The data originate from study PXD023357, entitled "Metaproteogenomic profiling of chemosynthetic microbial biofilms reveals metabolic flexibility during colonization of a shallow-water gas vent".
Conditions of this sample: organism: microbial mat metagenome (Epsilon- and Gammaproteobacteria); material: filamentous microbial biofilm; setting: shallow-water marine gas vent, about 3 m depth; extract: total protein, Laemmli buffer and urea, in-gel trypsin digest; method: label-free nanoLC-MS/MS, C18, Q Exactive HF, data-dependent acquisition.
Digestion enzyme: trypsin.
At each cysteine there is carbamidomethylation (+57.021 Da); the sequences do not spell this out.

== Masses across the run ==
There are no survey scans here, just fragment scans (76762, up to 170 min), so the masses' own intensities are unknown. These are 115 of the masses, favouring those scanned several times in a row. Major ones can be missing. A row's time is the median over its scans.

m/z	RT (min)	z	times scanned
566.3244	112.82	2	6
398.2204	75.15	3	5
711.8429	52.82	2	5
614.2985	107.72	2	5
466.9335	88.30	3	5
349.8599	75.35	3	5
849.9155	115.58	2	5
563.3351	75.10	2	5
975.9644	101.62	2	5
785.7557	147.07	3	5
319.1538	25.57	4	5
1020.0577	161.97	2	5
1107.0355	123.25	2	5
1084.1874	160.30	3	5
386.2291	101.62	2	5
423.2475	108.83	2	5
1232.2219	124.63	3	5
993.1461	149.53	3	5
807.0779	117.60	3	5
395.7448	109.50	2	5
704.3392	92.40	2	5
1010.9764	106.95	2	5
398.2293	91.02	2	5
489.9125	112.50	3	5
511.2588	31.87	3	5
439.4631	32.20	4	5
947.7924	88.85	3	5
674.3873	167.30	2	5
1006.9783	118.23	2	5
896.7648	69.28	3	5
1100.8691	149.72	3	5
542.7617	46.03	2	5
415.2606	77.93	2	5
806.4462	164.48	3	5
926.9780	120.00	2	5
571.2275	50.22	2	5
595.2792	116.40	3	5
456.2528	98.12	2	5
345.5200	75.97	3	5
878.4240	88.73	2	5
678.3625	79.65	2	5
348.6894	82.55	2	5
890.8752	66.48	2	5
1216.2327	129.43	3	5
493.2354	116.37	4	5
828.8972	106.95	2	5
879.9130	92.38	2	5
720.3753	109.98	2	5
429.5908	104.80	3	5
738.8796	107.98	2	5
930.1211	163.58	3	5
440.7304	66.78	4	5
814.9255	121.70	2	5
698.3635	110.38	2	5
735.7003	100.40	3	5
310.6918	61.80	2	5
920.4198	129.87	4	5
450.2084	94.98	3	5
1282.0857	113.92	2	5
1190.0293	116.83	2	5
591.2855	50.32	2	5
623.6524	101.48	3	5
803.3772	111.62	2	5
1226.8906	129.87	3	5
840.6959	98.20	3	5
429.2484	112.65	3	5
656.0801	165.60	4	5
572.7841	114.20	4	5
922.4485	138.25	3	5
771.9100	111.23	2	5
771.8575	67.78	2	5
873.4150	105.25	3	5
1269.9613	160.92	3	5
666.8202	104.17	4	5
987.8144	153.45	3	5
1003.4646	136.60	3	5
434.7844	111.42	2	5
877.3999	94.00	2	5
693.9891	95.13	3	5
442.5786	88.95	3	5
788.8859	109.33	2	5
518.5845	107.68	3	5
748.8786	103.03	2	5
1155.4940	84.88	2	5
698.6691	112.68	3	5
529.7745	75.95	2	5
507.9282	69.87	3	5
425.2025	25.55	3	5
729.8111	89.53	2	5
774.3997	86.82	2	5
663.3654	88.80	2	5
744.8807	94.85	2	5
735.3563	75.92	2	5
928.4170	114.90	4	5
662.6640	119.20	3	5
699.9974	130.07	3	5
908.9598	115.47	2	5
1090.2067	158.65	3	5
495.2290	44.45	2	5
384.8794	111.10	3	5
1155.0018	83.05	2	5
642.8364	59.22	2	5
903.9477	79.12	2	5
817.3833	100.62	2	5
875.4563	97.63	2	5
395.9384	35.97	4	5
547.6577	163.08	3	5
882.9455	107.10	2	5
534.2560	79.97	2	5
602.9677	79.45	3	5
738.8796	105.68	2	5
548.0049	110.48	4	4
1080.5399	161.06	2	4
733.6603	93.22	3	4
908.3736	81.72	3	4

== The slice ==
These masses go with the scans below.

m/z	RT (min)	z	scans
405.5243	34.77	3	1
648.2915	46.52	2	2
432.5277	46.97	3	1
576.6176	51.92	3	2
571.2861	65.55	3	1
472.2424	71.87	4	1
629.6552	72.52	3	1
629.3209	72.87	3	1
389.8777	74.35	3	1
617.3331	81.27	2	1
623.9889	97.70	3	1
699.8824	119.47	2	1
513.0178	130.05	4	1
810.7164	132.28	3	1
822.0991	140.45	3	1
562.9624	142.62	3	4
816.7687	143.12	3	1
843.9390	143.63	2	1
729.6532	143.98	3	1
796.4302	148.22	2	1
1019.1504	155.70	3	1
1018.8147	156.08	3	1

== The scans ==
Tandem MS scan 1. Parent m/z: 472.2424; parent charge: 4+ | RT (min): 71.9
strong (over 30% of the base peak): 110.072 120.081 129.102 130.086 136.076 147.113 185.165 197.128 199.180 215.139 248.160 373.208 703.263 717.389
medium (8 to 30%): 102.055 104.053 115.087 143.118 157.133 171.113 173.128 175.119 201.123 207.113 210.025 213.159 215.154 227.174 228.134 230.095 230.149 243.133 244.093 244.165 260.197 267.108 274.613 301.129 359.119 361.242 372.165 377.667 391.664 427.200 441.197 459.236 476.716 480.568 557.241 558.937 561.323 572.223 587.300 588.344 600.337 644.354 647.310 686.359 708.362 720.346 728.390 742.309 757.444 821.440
Fragment assignments: imm(E) at 102.06, imm(M) at 104.05, imm(H) at 110.07, y1-H2O at 129.10, y1-NH3 at 130.09, imm(Y) at 136.08, y1 at 147.11, a2 at 185.17, b2 at 213.16, y2-H2O at 230.15, y2 at 248.16, y3 at 361.24, internal AYH at 372.17, y13(3+) at 480.57, y5 at 561.32, y11(2+) at 587.30, y6 at 708.36, y13(2+) at 720.35, y7-CH4SO at 757.44, y7 at 821.44
Proposed sequence: IVAYHESGHALM(+15.99)AELTK [confident, 99%]

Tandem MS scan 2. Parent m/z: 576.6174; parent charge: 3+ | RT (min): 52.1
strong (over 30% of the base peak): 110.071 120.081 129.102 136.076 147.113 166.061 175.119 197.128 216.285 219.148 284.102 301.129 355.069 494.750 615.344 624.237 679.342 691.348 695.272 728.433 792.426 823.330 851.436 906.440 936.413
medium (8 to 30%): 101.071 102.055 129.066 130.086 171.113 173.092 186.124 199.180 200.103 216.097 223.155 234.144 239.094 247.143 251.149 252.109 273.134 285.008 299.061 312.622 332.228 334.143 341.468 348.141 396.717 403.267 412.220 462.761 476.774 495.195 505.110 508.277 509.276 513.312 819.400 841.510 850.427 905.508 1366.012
Fragment assignments: imm(Q) at 101.07, imm(E) at 102.06, imm(H) at 110.07, y1-H2O at 129.10, y1-NH3 at 130.09, y1 at 147.11, b4-H2O(2+) at 239.09, b2 at 252.11, b5(2+) at 312.62, y3 at 332.23, b6(2+) at 348.14, y7(2+) at 396.72, y4 at 403.27, b4 at 495.20, y9-H2O(2+) at 508.28, y6-CH4SO at 615.34, b5 at 624.24, y6 at 679.34, b6 at 695.27, y7-CH4SO at 728.43, y7 at 792.43, b7 at 823.33, y8-CH4SO at 841.51, y8 at 905.51, b8 at 936.41
Proposed sequence: NHENEAQIIM(+15.99)EAGKK [confident, 99%]

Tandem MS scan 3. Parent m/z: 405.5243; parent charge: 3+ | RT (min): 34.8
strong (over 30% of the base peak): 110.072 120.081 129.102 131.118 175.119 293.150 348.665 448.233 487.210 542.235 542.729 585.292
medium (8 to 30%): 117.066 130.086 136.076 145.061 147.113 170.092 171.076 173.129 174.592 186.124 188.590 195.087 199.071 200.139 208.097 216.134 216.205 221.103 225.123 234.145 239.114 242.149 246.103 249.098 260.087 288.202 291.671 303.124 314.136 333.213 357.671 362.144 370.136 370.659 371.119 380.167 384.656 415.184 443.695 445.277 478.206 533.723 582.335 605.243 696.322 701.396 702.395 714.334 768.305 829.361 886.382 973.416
Fragment assignments: imm(H) at 110.07, internal SG-CO at 117.07, internal SG at 145.06, y1 at 175.12, b2-NH3 at 225.12, b2 at 242.15, internal SGD at 260.09, y2 at 288.20, y4(2+) at 293.15, y5-H2O(2+) at 348.67, y5(2+) at 357.67, y6(2+) at 415.18, y7(2+) at 443.70, y3 at 448.23, y8-H2O(2+) at 478.21, y8(2+) at 487.21, y9-H2O(2+) at 542.24, y9-NH3(2+) at 542.73, y4 at 585.29, y5-H2O at 696.32, y5 at 714.33, y6 at 829.36, y7 at 886.38, y8 at 973.42
Proposed sequence: IQSGDEHCLR [confident, 99%]

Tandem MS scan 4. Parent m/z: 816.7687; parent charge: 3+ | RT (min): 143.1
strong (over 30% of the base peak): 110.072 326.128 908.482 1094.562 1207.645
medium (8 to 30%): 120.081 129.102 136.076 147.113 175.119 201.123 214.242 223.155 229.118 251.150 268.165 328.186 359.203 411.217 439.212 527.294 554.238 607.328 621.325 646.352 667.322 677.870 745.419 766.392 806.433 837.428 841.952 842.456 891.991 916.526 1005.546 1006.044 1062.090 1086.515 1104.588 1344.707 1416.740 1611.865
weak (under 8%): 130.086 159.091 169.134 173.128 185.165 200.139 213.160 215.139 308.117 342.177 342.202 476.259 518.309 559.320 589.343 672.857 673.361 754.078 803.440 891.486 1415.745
Fragment assignments: imm(H) at 110.07, imm(Y) at 136.08, imm(W) at 159.09, internal SL-CO at 173.13, y1 at 175.12, internal LV-CO at 185.17, internal SL at 201.12, internal LV at 213.16, internal HI-CO at 223.16, internal ID at 229.12, internal HI at 251.15, internal VAP at 268.17, b3-H2O at 308.12, b3 at 326.13, internal DLV at 328.19, y3-NH3 at 342.18, internal IDL at 342.20, y3 at 359.20, a4 at 411.22, b4 at 439.21, internal PVAHI at 518.31, b5 at 554.24, y5 at 559.32, b12(2+) at 621.33, y6 at 646.35, b6 at 667.32, y11(2+) at 672.86, y11(2+) iso1 at 673.36, b13(2+) at 677.87, y7 at 745.42, y20(3+) at 754.08, b7 at 766.39, y14(2+) at 806.43, b8 at 837.43, y15(2+) at 841.95, y15(2+) iso1 at 842.46, y16(2+) at 891.49, y16(2+) iso1 at 891.99, y8 at 908.48, y18(2+) at 1005.55, y18(2+) iso1 at 1006.04, y19(2+) at 1062.09, y9 at 1094.56, b11 at 1104.59, y10 at 1207.65, y11 at 1344.71, y12 at 1415.75, y12 iso1 at 1416.74, y14 at 1611.87
Proposed sequence: MGHIDLVAPVAHIWYVSSLPSR [confident, 99%]

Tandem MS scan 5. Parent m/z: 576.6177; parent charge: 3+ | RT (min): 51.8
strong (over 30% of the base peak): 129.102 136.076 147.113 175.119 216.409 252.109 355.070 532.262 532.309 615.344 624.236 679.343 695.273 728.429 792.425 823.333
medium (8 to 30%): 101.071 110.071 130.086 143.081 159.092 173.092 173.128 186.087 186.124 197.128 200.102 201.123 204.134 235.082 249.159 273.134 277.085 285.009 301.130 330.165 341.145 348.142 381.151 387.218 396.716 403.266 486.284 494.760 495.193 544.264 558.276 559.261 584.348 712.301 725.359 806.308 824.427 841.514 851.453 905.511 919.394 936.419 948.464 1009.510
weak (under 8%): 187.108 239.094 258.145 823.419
Same precursor as scan 2 and at about the same time. The peaks in common include scan 2's b7, b8, y1, y4, y6, y7, y7(2+) and y8.
Fragment assignments: imm(Q) at 101.07, imm(H) at 110.07, y1-H2O at 129.10, y1-NH3 at 130.09, y1 at 147.11, internal GK at 186.12, internal AQ at 200.10, b2-NH3 at 235.08, b4-H2O(2+) at 239.09, b2 at 252.11, y5-NH3(2+) at 258.15, internal M(+15.99)E at 277.09, b6(2+) at 348.14, b3 at 381.15, y7(2+) at 396.72, y4 at 403.27, b4 at 495.19, y5 at 532.31, y6-CH4SO at 615.34, b5 at 624.24, y6 at 679.34, b6 at 695.27, y7-CH4SO at 728.43, y7 at 792.43, b7-NH3 at 806.31, b7 at 823.33, y8-CH4SO at 841.51, y8 at 905.51, b8-NH3 at 919.39, b8 at 936.42
Proposed sequence: NHENEAQIIM(+15.99)EAGKK [confident, 98%]

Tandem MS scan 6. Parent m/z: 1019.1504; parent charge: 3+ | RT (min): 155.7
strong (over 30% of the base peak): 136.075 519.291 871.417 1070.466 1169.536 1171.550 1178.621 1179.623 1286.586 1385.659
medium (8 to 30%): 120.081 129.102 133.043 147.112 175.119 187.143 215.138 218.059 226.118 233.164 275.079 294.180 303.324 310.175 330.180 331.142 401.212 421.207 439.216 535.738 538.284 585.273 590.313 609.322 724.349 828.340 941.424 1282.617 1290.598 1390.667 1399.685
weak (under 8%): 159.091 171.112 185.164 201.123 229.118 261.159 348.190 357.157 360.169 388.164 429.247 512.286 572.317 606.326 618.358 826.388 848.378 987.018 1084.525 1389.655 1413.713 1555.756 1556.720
Fragment assignments: imm(F) at 120.08, y1-H2O at 129.10, imm(C(cam)) at 133.04, imm(Y) at 136.08, y1 at 147.11, imm(W) at 159.09, internal LG at 171.11, internal EV-CO at 201.12, internal GC at 218.06, internal EV at 229.12, internal GCG at 275.08, y2 at 310.18, internal LGC at 331.14, internal LGCG at 388.16, y3-H2O at 421.21, y3 at 439.22, b9(2+) at 535.74, y4 at 538.28, b10(2+) at 585.27, y5 at 609.32, y6 at 724.35, b15-H2O(2+) at 826.39, b7 at 828.34, y7 at 871.42, b8 at 941.42, b9 at 1070.47, y9 at 1084.53, b10 at 1169.54, y10 at 1171.55, b11 at 1282.62, y11 at 1286.59, y12 at 1385.66, y25-NH3(2+) at 1389.66, y14 at 1555.76
Proposed sequence: VCSHTGWLEVLGCGIVDSNVFDAVEYK at M+1 [confident, 99%]

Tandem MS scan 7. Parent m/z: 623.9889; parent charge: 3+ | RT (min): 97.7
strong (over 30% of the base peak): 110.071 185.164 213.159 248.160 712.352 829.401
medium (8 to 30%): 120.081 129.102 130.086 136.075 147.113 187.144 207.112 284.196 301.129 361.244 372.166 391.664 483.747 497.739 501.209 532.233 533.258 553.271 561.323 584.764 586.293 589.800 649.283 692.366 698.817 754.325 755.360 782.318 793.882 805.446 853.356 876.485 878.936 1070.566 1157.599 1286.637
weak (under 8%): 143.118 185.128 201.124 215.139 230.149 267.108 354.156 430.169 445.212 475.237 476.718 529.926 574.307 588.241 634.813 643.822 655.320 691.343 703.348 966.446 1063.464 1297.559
Relative to scan 1, this peptide measures about 16.00 Da lighter. Shared peaks include scan 1's b2, y1, y2, y3 and y5. Moved by the same mass, divided by the ion's charge: scan 1's y6 to 692.37, y7 to 805.45, y13(2+) to 712.35.
Fragment assignments: imm(H) at 110.07, y1-H2O at 129.10, y1-NH3 at 130.09, imm(Y) at 136.08, y1 at 147.11, internal AL at 185.13, a2 at 185.16, internal LT-CO at 187.14, b2 at 213.16, internal LT at 215.14, y2-H2O at 230.15, y2 at 248.16, internal HE at 267.11, b3 at 284.20, internal YH at 301.13, y3 at 361.24, internal AYH at 372.17, internal YHE at 430.17, internal LMAE at 445.21, b9(2+) at 497.74, internal AYHE at 501.21, b10(2+) at 533.26, y15(3+) at 553.27, y5 at 561.32, y16(3+) at 586.29, b11(2+) at 589.80, y12-H2O(2+) at 634.81, y12(2+) at 643.82, b12(2+) at 655.32, y6 at 692.37, y13-H2O(2+) at 703.35, y13(2+) at 712.35, b14(2+) at 755.36, y14(2+) at 793.88, y7 at 805.45, y15(2+) at 829.40, y8 at 876.49, y16(2+) at 878.94, y10 at 1070.57, y11 at 1157.60, y12 at 1286.64
Proposed sequence: IVAYHESGHALMAELTK [confident, 99%]

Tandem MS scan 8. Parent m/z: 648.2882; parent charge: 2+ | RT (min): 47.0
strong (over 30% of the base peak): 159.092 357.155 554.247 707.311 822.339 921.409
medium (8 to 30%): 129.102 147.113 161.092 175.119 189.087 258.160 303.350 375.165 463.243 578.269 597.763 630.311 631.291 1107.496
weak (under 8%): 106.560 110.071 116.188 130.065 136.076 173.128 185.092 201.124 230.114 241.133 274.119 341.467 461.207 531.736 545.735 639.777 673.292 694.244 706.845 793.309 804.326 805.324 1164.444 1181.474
Fragment assignments: y1-H2O at 129.10, y1 at 147.11, imm(W) at 159.09, a2 at 161.09, b2 at 189.09, internal SW at 274.12, b3-H2O at 357.16, b3 at 375.17, y7(2+) at 461.21, y3 at 463.24, y8-NH3(2+) at 545.74, y8(2+) at 554.25, y4 at 578.27, y9(2+) at 597.76, precursor-NH3(2+) at 639.78, y5 at 707.31, y6-H2O at 804.33, y6 at 822.34, y7 at 921.41, y8 at 1107.50
Proposed sequence: TSWVDEDRCK [confident, 99%]

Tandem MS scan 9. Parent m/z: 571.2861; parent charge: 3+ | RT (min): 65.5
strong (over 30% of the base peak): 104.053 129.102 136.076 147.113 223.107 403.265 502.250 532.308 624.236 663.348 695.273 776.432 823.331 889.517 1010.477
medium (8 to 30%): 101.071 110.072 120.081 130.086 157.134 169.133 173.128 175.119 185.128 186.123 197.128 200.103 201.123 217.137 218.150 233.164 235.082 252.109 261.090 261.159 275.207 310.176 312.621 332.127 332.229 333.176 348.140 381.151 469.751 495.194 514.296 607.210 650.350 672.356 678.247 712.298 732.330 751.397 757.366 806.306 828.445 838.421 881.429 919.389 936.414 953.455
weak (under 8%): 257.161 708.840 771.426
Compared with scan 2, the neutral mass is about 15.99 Da lighter. The peaks in common include scan 2's b5(2+), b6, b6(2+), b7, b8, y1, y3 and y4. Moved by the same mass: scan 2's y6 to 663.35, y7 to 776.43, y8 to 889.52.
Fragment assignments: imm(Q) at 101.07, imm(M) at 104.05, imm(H) at 110.07, y1-H2O at 129.10, y1-NH3 at 130.09, y1 at 147.11, internal GK at 186.12, internal AQ at 200.10, b2-NH3 at 235.08, b2 at 252.11, internal AGK at 257.16, internal ME at 261.09, y2 at 275.21, b5(2+) at 312.62, internal MEA at 332.13, y3 at 332.23, b6(2+) at 348.14, b3 at 381.15, y4 at 403.27, b4 at 495.19, y5-H2O at 514.30, y5 at 532.31, b5-NH3 at 607.21, b5 at 624.24, y6 at 663.35, b6-NH3 at 678.25, b6 at 695.27, y7 at 776.43, b7-NH3 at 806.31, b7 at 823.33, y8 at 889.52, b8-NH3 at 919.39, b8 at 936.41
Proposed sequence: NHENEAQIIMEAGKK [confident, 99%]

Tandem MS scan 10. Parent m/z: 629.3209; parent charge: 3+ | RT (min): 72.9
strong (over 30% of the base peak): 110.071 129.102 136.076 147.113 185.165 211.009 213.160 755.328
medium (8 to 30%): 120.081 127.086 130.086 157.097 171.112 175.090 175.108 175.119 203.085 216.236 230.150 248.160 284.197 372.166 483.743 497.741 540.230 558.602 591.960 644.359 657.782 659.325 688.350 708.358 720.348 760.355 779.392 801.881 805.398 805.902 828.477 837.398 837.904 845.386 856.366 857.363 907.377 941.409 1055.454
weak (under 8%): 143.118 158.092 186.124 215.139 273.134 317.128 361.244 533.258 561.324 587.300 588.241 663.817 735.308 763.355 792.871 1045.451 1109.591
The same neutral mass as scan 1, at another charge. Recurring here: scan 1's b2, y1, y2, y3, y5, y6, y11(2+) and y13(2+).
Fragment assignments: imm(H) at 110.07, y1-H2O at 129.10, y1-NH3 at 130.09, imm(Y) at 136.08, internal VA-CO at 143.12, y1 at 147.11, internal VA at 171.11, a2 at 185.17, b2 at 213.16, internal LT at 215.14, y2-H2O at 230.15, y2 at 248.16, b3 at 284.20, y3 at 361.24, internal AYH at 372.17, b9(2+) at 497.74, b10(2+) at 533.26, y15(3+) at 558.60, y5 at 561.32, y11(2+) at 587.30, y6-CH4SO at 644.36, y13-CH4SO(2+) at 688.35, y6 at 708.36, y13(2+) at 720.35, b14(2+) at 763.36, y14-H2O(2+) at 792.87, y14(2+) at 801.88, y15-CH4SO(2+) at 805.40, y8-CH4SO at 828.48, y15(2+) at 837.40, y15(2+) iso1 at 837.90, y11-CH4SO at 1109.59
Proposed sequence: IVAYHESGHALM(+15.99)AELTK [confident, 99%]

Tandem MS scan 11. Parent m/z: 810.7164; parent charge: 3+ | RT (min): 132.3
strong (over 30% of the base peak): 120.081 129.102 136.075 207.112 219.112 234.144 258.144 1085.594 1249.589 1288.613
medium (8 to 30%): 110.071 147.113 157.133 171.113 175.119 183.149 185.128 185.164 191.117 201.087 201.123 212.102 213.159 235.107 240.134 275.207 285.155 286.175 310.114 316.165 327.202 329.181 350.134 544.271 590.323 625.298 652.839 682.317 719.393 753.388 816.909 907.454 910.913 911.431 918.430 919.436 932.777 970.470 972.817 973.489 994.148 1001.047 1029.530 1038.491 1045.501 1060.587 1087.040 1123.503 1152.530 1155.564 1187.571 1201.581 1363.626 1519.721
Fragment assignments: imm(F) at 120.08, y1-H2O at 129.10, imm(Y) at 136.08, y1 at 147.11, a2 at 207.11, b2 at 235.11, y2 at 275.21, internal TAL at 286.18, b3 at 350.13, y11(2+) at 625.30, y12(2+) at 682.32, y6 at 719.39, y15(2+) at 816.91, y8 at 907.45, y9 at 1038.49, y10 at 1152.53, y11 at 1249.59, y12 at 1363.63, y14 at 1519.72
Proposed sequence: YADT(+27.99)FTALGVNPNMGMSDLEKK [possible, 45%]; or YADTFT(+27.99)ALGVNPNMGMSDLEKK [possible, 45%]
Localization is not certain.

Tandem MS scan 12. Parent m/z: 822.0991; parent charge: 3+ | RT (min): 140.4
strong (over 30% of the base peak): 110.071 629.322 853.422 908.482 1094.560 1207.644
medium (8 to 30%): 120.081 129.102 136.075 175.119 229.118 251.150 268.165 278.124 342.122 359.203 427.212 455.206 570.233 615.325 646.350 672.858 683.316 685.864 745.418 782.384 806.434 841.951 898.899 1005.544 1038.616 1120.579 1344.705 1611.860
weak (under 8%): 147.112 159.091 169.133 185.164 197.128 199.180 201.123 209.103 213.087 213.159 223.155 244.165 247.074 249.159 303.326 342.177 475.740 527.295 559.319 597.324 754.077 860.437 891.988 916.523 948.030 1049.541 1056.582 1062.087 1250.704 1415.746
Relative to scan 4, the neutral mass is about 15.99 Da heavier. Recurring here: scan 4's y11(2+), y12, y14, y14(2+), y15(2+), y18(2+), y19(2+) and y20(3+). Shifted by that mass: that scan's b3 to 342.12, b4 to 455.21, b5 to 570.23, b6 to 683.32, b7 to 782.38.
Fragment assignments: imm(H) at 110.07, imm(Y) at 136.08, imm(W) at 159.09, internal PV-CO at 169.13, y1 at 175.12, internal LV-CO at 185.16, internal PV at 197.13, internal SL at 201.12, internal AH at 209.10, internal LV at 213.16, internal HI-CO at 223.16, internal ID at 229.12, internal HI at 251.15, internal VAP at 268.17, b3-CH4SO at 278.12, b3 at 342.12, y3-NH3 at 342.18, y3 at 359.20, b8(2+) at 427.21, b4 at 455.21, b9(2+) at 475.74, y5 at 559.32, b5 at 570.23, b12(2+) at 629.32, y6 at 646.35, y11(2+) at 672.86, b6 at 683.32, b13(2+) at 685.86, y7 at 745.42, y20(3+) at 754.08, b7 at 782.38, y14(2+) at 806.43, y15(2+) at 841.95, b8 at 853.42, b15(2+) at 860.44, y8 at 908.48, y17(2+) at 948.03, y18(2+) at 1005.54, b10 at 1049.54, b11-CH4SO at 1056.58, y19(2+) at 1062.09, y9 at 1094.56, b11 at 1120.58, y10 at 1207.64, y11 at 1344.71, y12 at 1415.75, y14 at 1611.86
Proposed sequence: M(+15.99)GHIDLVAPVAHIWYVSSLPSR [confident, 99%]

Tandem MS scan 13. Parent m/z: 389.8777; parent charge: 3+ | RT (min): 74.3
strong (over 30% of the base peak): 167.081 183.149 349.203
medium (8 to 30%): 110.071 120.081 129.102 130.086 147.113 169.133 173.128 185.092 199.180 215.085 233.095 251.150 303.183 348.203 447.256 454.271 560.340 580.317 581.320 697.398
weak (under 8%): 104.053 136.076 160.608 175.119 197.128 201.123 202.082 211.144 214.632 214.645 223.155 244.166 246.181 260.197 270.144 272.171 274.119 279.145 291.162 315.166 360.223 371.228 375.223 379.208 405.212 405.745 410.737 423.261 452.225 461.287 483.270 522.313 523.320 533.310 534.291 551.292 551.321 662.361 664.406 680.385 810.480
Fragment assignments: imm(M) at 104.05, imm(H) at 110.07, y1-H2O at 129.10, y1-NH3 at 130.09, y1 at 147.11, a2 at 233.10, y2 at 246.18, y8(3+) at 303.18, internal ISN at 315.17, internal PIH at 348.20, y6(2+) at 349.20, y3 at 360.22, y7(2+) at 405.75, y4 at 447.26, internal HISN at 452.23, y8(2+) at 454.27, internal PIHI at 461.29, y5 at 560.34, internal PIHISN at 662.36, y6 at 697.40, y7 at 810.48
Proposed sequence: EMPIHISNVK [confident, 99%]

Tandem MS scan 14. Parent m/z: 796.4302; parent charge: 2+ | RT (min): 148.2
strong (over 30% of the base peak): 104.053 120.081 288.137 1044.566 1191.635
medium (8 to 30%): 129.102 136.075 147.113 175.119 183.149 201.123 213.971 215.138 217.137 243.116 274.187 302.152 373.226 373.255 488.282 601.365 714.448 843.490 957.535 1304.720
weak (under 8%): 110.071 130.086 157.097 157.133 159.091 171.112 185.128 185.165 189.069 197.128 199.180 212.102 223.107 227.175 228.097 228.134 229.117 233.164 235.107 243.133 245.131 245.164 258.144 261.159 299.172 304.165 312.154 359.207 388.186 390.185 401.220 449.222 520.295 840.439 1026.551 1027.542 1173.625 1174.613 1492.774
Fragment assignments: imm(M) at 104.05, imm(F) at 120.08, a2 at 129.10, b2 at 157.10, y1 at 175.12, internal GM at 189.07, internal II-CO at 199.18, internal ID-CO at 201.12, internal EI-CO at 215.14, internal ML-CO at 217.14, internal II at 227.18, internal ID at 229.12, internal LF-CO at 233.16, internal FS at 235.11, internal EI at 243.13, internal ML at 245.13, internal LF at 261.16, y2 at 274.19, b3 at 288.14, internal GML at 302.15, a4 at 373.23, y3 at 373.26, b4 at 401.22, internal GMLF at 449.22, y4 at 488.28, y5 at 601.37, y6 at 714.45, y7 at 843.49, y8 at 957.54, y9-H2O at 1026.55, y9-NH3 at 1027.54, y9 at 1044.57, y10-H2O at 1173.63, y10-NH3 at 1174.61, y10 at 1191.64, y11 at 1304.72, y13 at 1492.77
Proposed sequence: VGMLFSNEIIDVVR [confident, 99%]

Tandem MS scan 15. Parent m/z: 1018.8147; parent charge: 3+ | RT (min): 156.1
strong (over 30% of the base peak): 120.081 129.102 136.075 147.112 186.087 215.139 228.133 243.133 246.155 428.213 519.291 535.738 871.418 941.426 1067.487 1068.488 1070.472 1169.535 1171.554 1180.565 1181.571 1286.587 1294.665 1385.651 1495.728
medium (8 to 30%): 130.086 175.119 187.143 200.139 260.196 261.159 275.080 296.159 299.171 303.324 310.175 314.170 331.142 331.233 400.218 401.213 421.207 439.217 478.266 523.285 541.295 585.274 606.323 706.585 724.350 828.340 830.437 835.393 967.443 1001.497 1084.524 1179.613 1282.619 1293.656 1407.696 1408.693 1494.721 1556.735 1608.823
Fragment assignments: imm(F) at 120.08, y1-H2O at 129.10, y1-NH3 at 130.09, imm(Y) at 136.08, y1 at 147.11, internal LE-CO at 215.14, internal LE at 243.13, internal GCG at 275.08, y5-H2O(2+) at 296.16, y2 at 310.18, internal LGC at 331.14, y3-H2O at 421.21, y3 at 439.22, b9(2+) at 535.74, b10(2+) at 585.27, y6 at 724.35, b7 at 828.34, b15(2+) at 835.39, y7 at 871.42, b8 at 941.43, b9 at 1070.47, y9 at 1084.52, b10 at 1169.54, y10 at 1171.55, b11 at 1282.62, y11 at 1286.59, y12 at 1385.65
Proposed sequence: VCSHTGWLEVLGCGIVDSNVFDAVEYK [confident, 99%]

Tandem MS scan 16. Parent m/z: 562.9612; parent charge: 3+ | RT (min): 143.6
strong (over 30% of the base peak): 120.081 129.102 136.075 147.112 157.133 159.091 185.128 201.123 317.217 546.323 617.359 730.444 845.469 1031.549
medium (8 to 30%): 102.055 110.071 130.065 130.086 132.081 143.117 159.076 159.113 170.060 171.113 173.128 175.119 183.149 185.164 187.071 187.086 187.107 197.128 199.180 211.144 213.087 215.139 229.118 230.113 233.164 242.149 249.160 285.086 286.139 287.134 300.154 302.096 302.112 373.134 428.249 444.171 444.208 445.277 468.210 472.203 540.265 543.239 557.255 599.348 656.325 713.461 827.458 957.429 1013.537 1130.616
Fragment assignments: imm(E) at 102.06, y1-H2O at 129.10, y1-NH3 at 130.09, internal IG-CO at 143.12, y1 at 147.11, a2 at 157.13, internal GE-CO at 159.08, imm(W) at 159.09, y3(2+) at 159.11, internal IG at 171.11, b2 at 185.13, internal GE at 187.07, internal DL-CO at 201.12, internal DL at 229.12, internal TQ at 230.11, b3 at 242.15, internal DAV at 286.14, internal TQG at 287.13, internal IGE at 300.15, internal GED at 302.10, internal WD at 302.11, y3 at 317.22, internal GEDA at 373.13, y4-NH3 at 428.25, y4 at 445.28, b5-H2O at 468.21, y5 at 546.32, b6 at 557.26, y6-H2O at 599.35, y6 at 617.36, b7 at 656.33, y7 at 730.44, y8-H2O at 827.46, y8 at 845.47, b9 at 957.43, y9-H2O at 1013.54, y9 at 1031.55, y10 at 1130.62
Proposed sequence: AIGEDAVWDLATQGLK [confident, 99%]

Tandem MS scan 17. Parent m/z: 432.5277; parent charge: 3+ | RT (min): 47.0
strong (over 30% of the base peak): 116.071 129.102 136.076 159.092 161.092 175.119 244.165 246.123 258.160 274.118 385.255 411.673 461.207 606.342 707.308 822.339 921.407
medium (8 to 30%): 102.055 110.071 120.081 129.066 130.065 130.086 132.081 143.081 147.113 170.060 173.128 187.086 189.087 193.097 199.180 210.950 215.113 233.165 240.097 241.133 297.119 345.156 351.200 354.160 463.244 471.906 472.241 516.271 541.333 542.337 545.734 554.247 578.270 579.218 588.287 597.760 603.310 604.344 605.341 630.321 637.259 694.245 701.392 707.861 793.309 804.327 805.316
The same neutral mass as scan 8, at another charge and at about the same time. Recurring here: scan 8's y3, y4, y5, y6, y7, y7(2+), y8(2+) and y9(2+).
Fragment assignments: imm(E) at 102.06, y1-H2O at 129.10, y1-NH3 at 130.09, y1 at 147.11, imm(W) at 159.09, a2 at 161.09, b2 at 189.09, y5-H2O(2+) at 345.16, y5(2+) at 354.16, y6(2+) at 411.67, y7(2+) at 461.21, y3 at 463.24, y8-NH3(2+) at 545.73, y8(2+) at 554.25, y4 at 578.27, y9(2+) at 597.76, y5 at 707.31, y6-H2O at 804.33, y6-NH3 at 805.32, y6 at 822.34, y7 at 921.41
Proposed sequence: TSWVDEDRCK [confident, 99%]

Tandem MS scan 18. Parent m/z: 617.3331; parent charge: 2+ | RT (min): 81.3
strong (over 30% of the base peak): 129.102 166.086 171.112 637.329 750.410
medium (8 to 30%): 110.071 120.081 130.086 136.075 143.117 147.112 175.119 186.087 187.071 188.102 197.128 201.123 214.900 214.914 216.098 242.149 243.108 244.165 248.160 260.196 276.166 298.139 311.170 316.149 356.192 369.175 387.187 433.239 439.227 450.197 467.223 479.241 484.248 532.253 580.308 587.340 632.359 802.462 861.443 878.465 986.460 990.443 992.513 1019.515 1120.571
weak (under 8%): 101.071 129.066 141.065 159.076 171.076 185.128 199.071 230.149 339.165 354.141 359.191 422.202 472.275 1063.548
Fragment assignments: imm(Q) at 101.07, imm(F) at 120.08, internal GA at 129.07, y1-H2O at 129.10, y1-NH3 at 130.09, a2 at 143.12, y1 at 147.11, b2 at 171.11, internal AN at 186.09, y2-H2O at 230.15, b3 at 242.15, internal NQ at 243.11, y2 at 248.16, b4-NH3 at 339.17, b4 at 356.19, y3-NH3 at 359.19, y4 at 433.24, b5-NH3 at 467.22, b5 at 484.25, y5 at 580.31, y6 at 637.33, y7 at 750.41, y8-NH3 at 861.44, y8 at 878.47, y9 at 992.51, y10 at 1063.55, y11 at 1120.57
Proposed sequence: LGANQLGFGQTK [confident, 99%]

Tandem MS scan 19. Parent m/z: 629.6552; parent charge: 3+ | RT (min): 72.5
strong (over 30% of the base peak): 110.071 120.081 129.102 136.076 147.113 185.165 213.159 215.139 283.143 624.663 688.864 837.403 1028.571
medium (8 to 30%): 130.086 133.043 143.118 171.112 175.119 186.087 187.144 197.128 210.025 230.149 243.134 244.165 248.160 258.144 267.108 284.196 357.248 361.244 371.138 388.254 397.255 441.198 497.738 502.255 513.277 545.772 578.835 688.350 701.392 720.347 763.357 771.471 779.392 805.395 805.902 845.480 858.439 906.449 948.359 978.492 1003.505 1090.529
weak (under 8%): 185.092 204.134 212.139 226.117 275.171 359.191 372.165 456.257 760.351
Fragment assignments: imm(H) at 110.07, y1-H2O at 129.10, y1-NH3 at 130.09, imm(Y) at 136.08, y1 at 147.11, a2 at 185.17, b2 at 213.16, y2-H2O at 230.15, y2 at 248.16, b3 at 284.20, y3 at 361.24, internal AYH at 372.17, b9(2+) at 497.74, y13-CH4SO(2+) at 688.35, y13(2+) at 720.35, b14(2+) at 763.36, y15-CH4SO(2+) at 805.40, y15-CH4SO(2+) iso1 at 805.90, y15(2+) at 837.40
Proposed sequence: IVAYHESGHALM(+15.99)AELTK at M+1 [probable, 90%]

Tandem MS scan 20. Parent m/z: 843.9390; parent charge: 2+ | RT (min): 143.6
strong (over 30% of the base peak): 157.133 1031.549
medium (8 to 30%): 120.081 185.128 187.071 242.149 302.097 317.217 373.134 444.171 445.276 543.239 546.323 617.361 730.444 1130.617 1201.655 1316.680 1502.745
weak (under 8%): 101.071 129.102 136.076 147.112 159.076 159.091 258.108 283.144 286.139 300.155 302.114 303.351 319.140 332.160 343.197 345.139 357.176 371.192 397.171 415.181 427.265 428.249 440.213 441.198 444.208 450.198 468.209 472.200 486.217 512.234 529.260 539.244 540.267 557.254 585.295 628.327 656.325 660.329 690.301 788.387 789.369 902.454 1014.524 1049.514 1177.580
Same neutral mass as scan 16, in a different charge state and at about the same time. Recurring here: that scan's y1, y3, y4, y5, y6, y7, y9 and y10.
Fragment assignments: imm(Q) at 101.07, y1-H2O at 129.10, y1 at 147.11, a2 at 157.13, internal GE-CO at 159.08, imm(W) at 159.09, b2 at 185.13, internal GE at 187.07, b3 at 242.15, internal DAV at 286.14, internal IGE at 300.16, internal GED at 302.10, internal WD at 302.11, y3 at 317.22, a4 at 343.20, b4 at 371.19, internal GEDA at 373.13, internal IGED at 415.18, y4-H2O at 427.27, y4-NH3 at 428.25, y4 at 445.28, b5-H2O at 468.21, b5 at 486.22, a6 at 529.26, b6-H2O at 539.24, y5 at 546.32, b6 at 557.25, y6 at 617.36, a7 at 628.33, b7 at 656.33, y7 at 730.44, y9-NH3 at 1014.52, y9 at 1031.55, y10 at 1130.62, y11 at 1201.66, y12 at 1316.68, y14 at 1502.75
Proposed sequence: AIGEDAVWDLATQGLK [confident, 99%]

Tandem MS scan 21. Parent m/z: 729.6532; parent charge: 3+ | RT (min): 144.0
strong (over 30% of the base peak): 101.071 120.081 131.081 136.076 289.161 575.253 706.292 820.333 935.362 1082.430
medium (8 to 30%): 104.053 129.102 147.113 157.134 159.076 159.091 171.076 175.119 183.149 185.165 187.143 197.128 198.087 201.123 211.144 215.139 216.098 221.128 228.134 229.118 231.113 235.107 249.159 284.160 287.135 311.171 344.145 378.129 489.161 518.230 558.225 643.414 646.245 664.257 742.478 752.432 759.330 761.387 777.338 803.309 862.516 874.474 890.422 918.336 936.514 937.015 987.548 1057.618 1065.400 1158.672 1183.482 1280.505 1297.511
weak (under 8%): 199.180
Fragment assignments: none made
Proposed sequence: unknown

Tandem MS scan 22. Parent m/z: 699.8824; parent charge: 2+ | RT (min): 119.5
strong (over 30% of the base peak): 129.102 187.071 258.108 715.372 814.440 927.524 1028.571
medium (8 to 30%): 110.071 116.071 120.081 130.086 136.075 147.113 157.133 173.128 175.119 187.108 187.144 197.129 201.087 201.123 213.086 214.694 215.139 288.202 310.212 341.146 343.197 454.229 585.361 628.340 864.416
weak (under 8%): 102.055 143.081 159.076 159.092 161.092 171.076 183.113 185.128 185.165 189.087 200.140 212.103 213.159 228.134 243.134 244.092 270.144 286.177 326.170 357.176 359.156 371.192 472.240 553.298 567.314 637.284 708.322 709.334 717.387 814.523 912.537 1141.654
Fragment assignments: imm(E) at 102.06, internal AI-CO at 157.13, a2 at 159.08, y1 at 175.12, internal AI at 185.13, internal LV-CO at 185.17, b2 at 187.07, internal VS at 187.11, internal IT-CO at 187.14, internal IT-H2O at 197.13, internal EA at 201.09, internal PN at 212.10, internal LV at 213.16, internal IT at 215.14, internal EL at 243.13, internal NE at 244.09, b3 at 258.11, internal AIT at 286.18, y2 at 288.20, internal PNE at 341.15, a4 at 343.20, internal NEL at 357.18, b4 at 371.19, b5-H2O at 454.23, b5 at 472.24, b6-H2O at 567.31, y5 at 628.34, y6 at 715.37, y7 at 814.44, y8 at 927.52, y9 at 1028.57, y10 at 1141.65
Proposed sequence: GEAITLVSPNELR [confident, 99%]

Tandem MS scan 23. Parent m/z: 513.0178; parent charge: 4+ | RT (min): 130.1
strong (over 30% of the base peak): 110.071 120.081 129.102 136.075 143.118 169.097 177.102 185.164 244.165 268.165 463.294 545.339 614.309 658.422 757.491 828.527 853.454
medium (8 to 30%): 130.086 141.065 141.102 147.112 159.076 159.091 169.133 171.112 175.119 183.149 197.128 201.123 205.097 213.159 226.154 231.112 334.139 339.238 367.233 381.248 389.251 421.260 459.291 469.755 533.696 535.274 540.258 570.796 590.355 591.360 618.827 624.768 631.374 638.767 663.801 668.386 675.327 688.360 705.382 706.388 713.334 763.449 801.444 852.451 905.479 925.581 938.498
Fragment assignments: imm(H) at 110.07, imm(F) at 120.08, y1-H2O at 129.10, y1-NH3 at 130.09, imm(Y) at 136.08, y1 at 147.11, a2 at 185.16, b2 at 213.16, y2-H2O at 226.15, y2 at 244.17, internal GFE at 334.14, y4 at 459.29, y8(2+) at 469.76, y9(2+) at 535.27, y10(2+) at 570.80, y11(2+) at 614.31, y6 at 688.36, y7 at 801.44, y8 at 938.50
Proposed sequence: LVGFEYLSAMHINDSKPK [confident, 99%]

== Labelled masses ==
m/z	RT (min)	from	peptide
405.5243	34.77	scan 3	IQSGDEHCLR
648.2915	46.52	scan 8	TSWVDEDRCK
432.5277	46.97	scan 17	TSWVDEDRCK
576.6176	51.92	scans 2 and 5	NHENEAQIIM(+15.99)EAGKK
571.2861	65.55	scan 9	NHENEAQIIMEAGKK
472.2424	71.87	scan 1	IVAYHESGHALM(+15.99)AELTK
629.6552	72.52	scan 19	IVAYHESGHALM(+15.99)AELTK at M+1
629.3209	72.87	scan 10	IVAYHESGHALM(+15.99)AELTK
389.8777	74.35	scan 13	EMPIHISNVK
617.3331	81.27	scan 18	LGANQLGFGQTK
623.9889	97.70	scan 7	IVAYHESGHALMAELTK
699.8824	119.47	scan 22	GEAITLVSPNELR
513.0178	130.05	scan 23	LVGFEYLSAMHINDSKPK
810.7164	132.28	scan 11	YADT(+27.99)FTALGVNPNMGMSDLEKK (site uncertain)
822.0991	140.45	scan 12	M(+15.99)GHIDLVAPVAHIWYVSSLPSR
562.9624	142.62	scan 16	AIGEDAVWDLATQGLK
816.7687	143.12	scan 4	MGHIDLVAPVAHIWYVSSLPSR
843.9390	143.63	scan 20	AIGEDAVWDLATQGLK
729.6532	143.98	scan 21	unlabelled
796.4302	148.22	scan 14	VGMLFSNEIIDVVR
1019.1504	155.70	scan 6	VCSHTGWLEVLGCGIVDSNVFDAVEYK at M+1
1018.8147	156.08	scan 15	VCSHTGWLEVLGCGIVDSNVFDAVEYK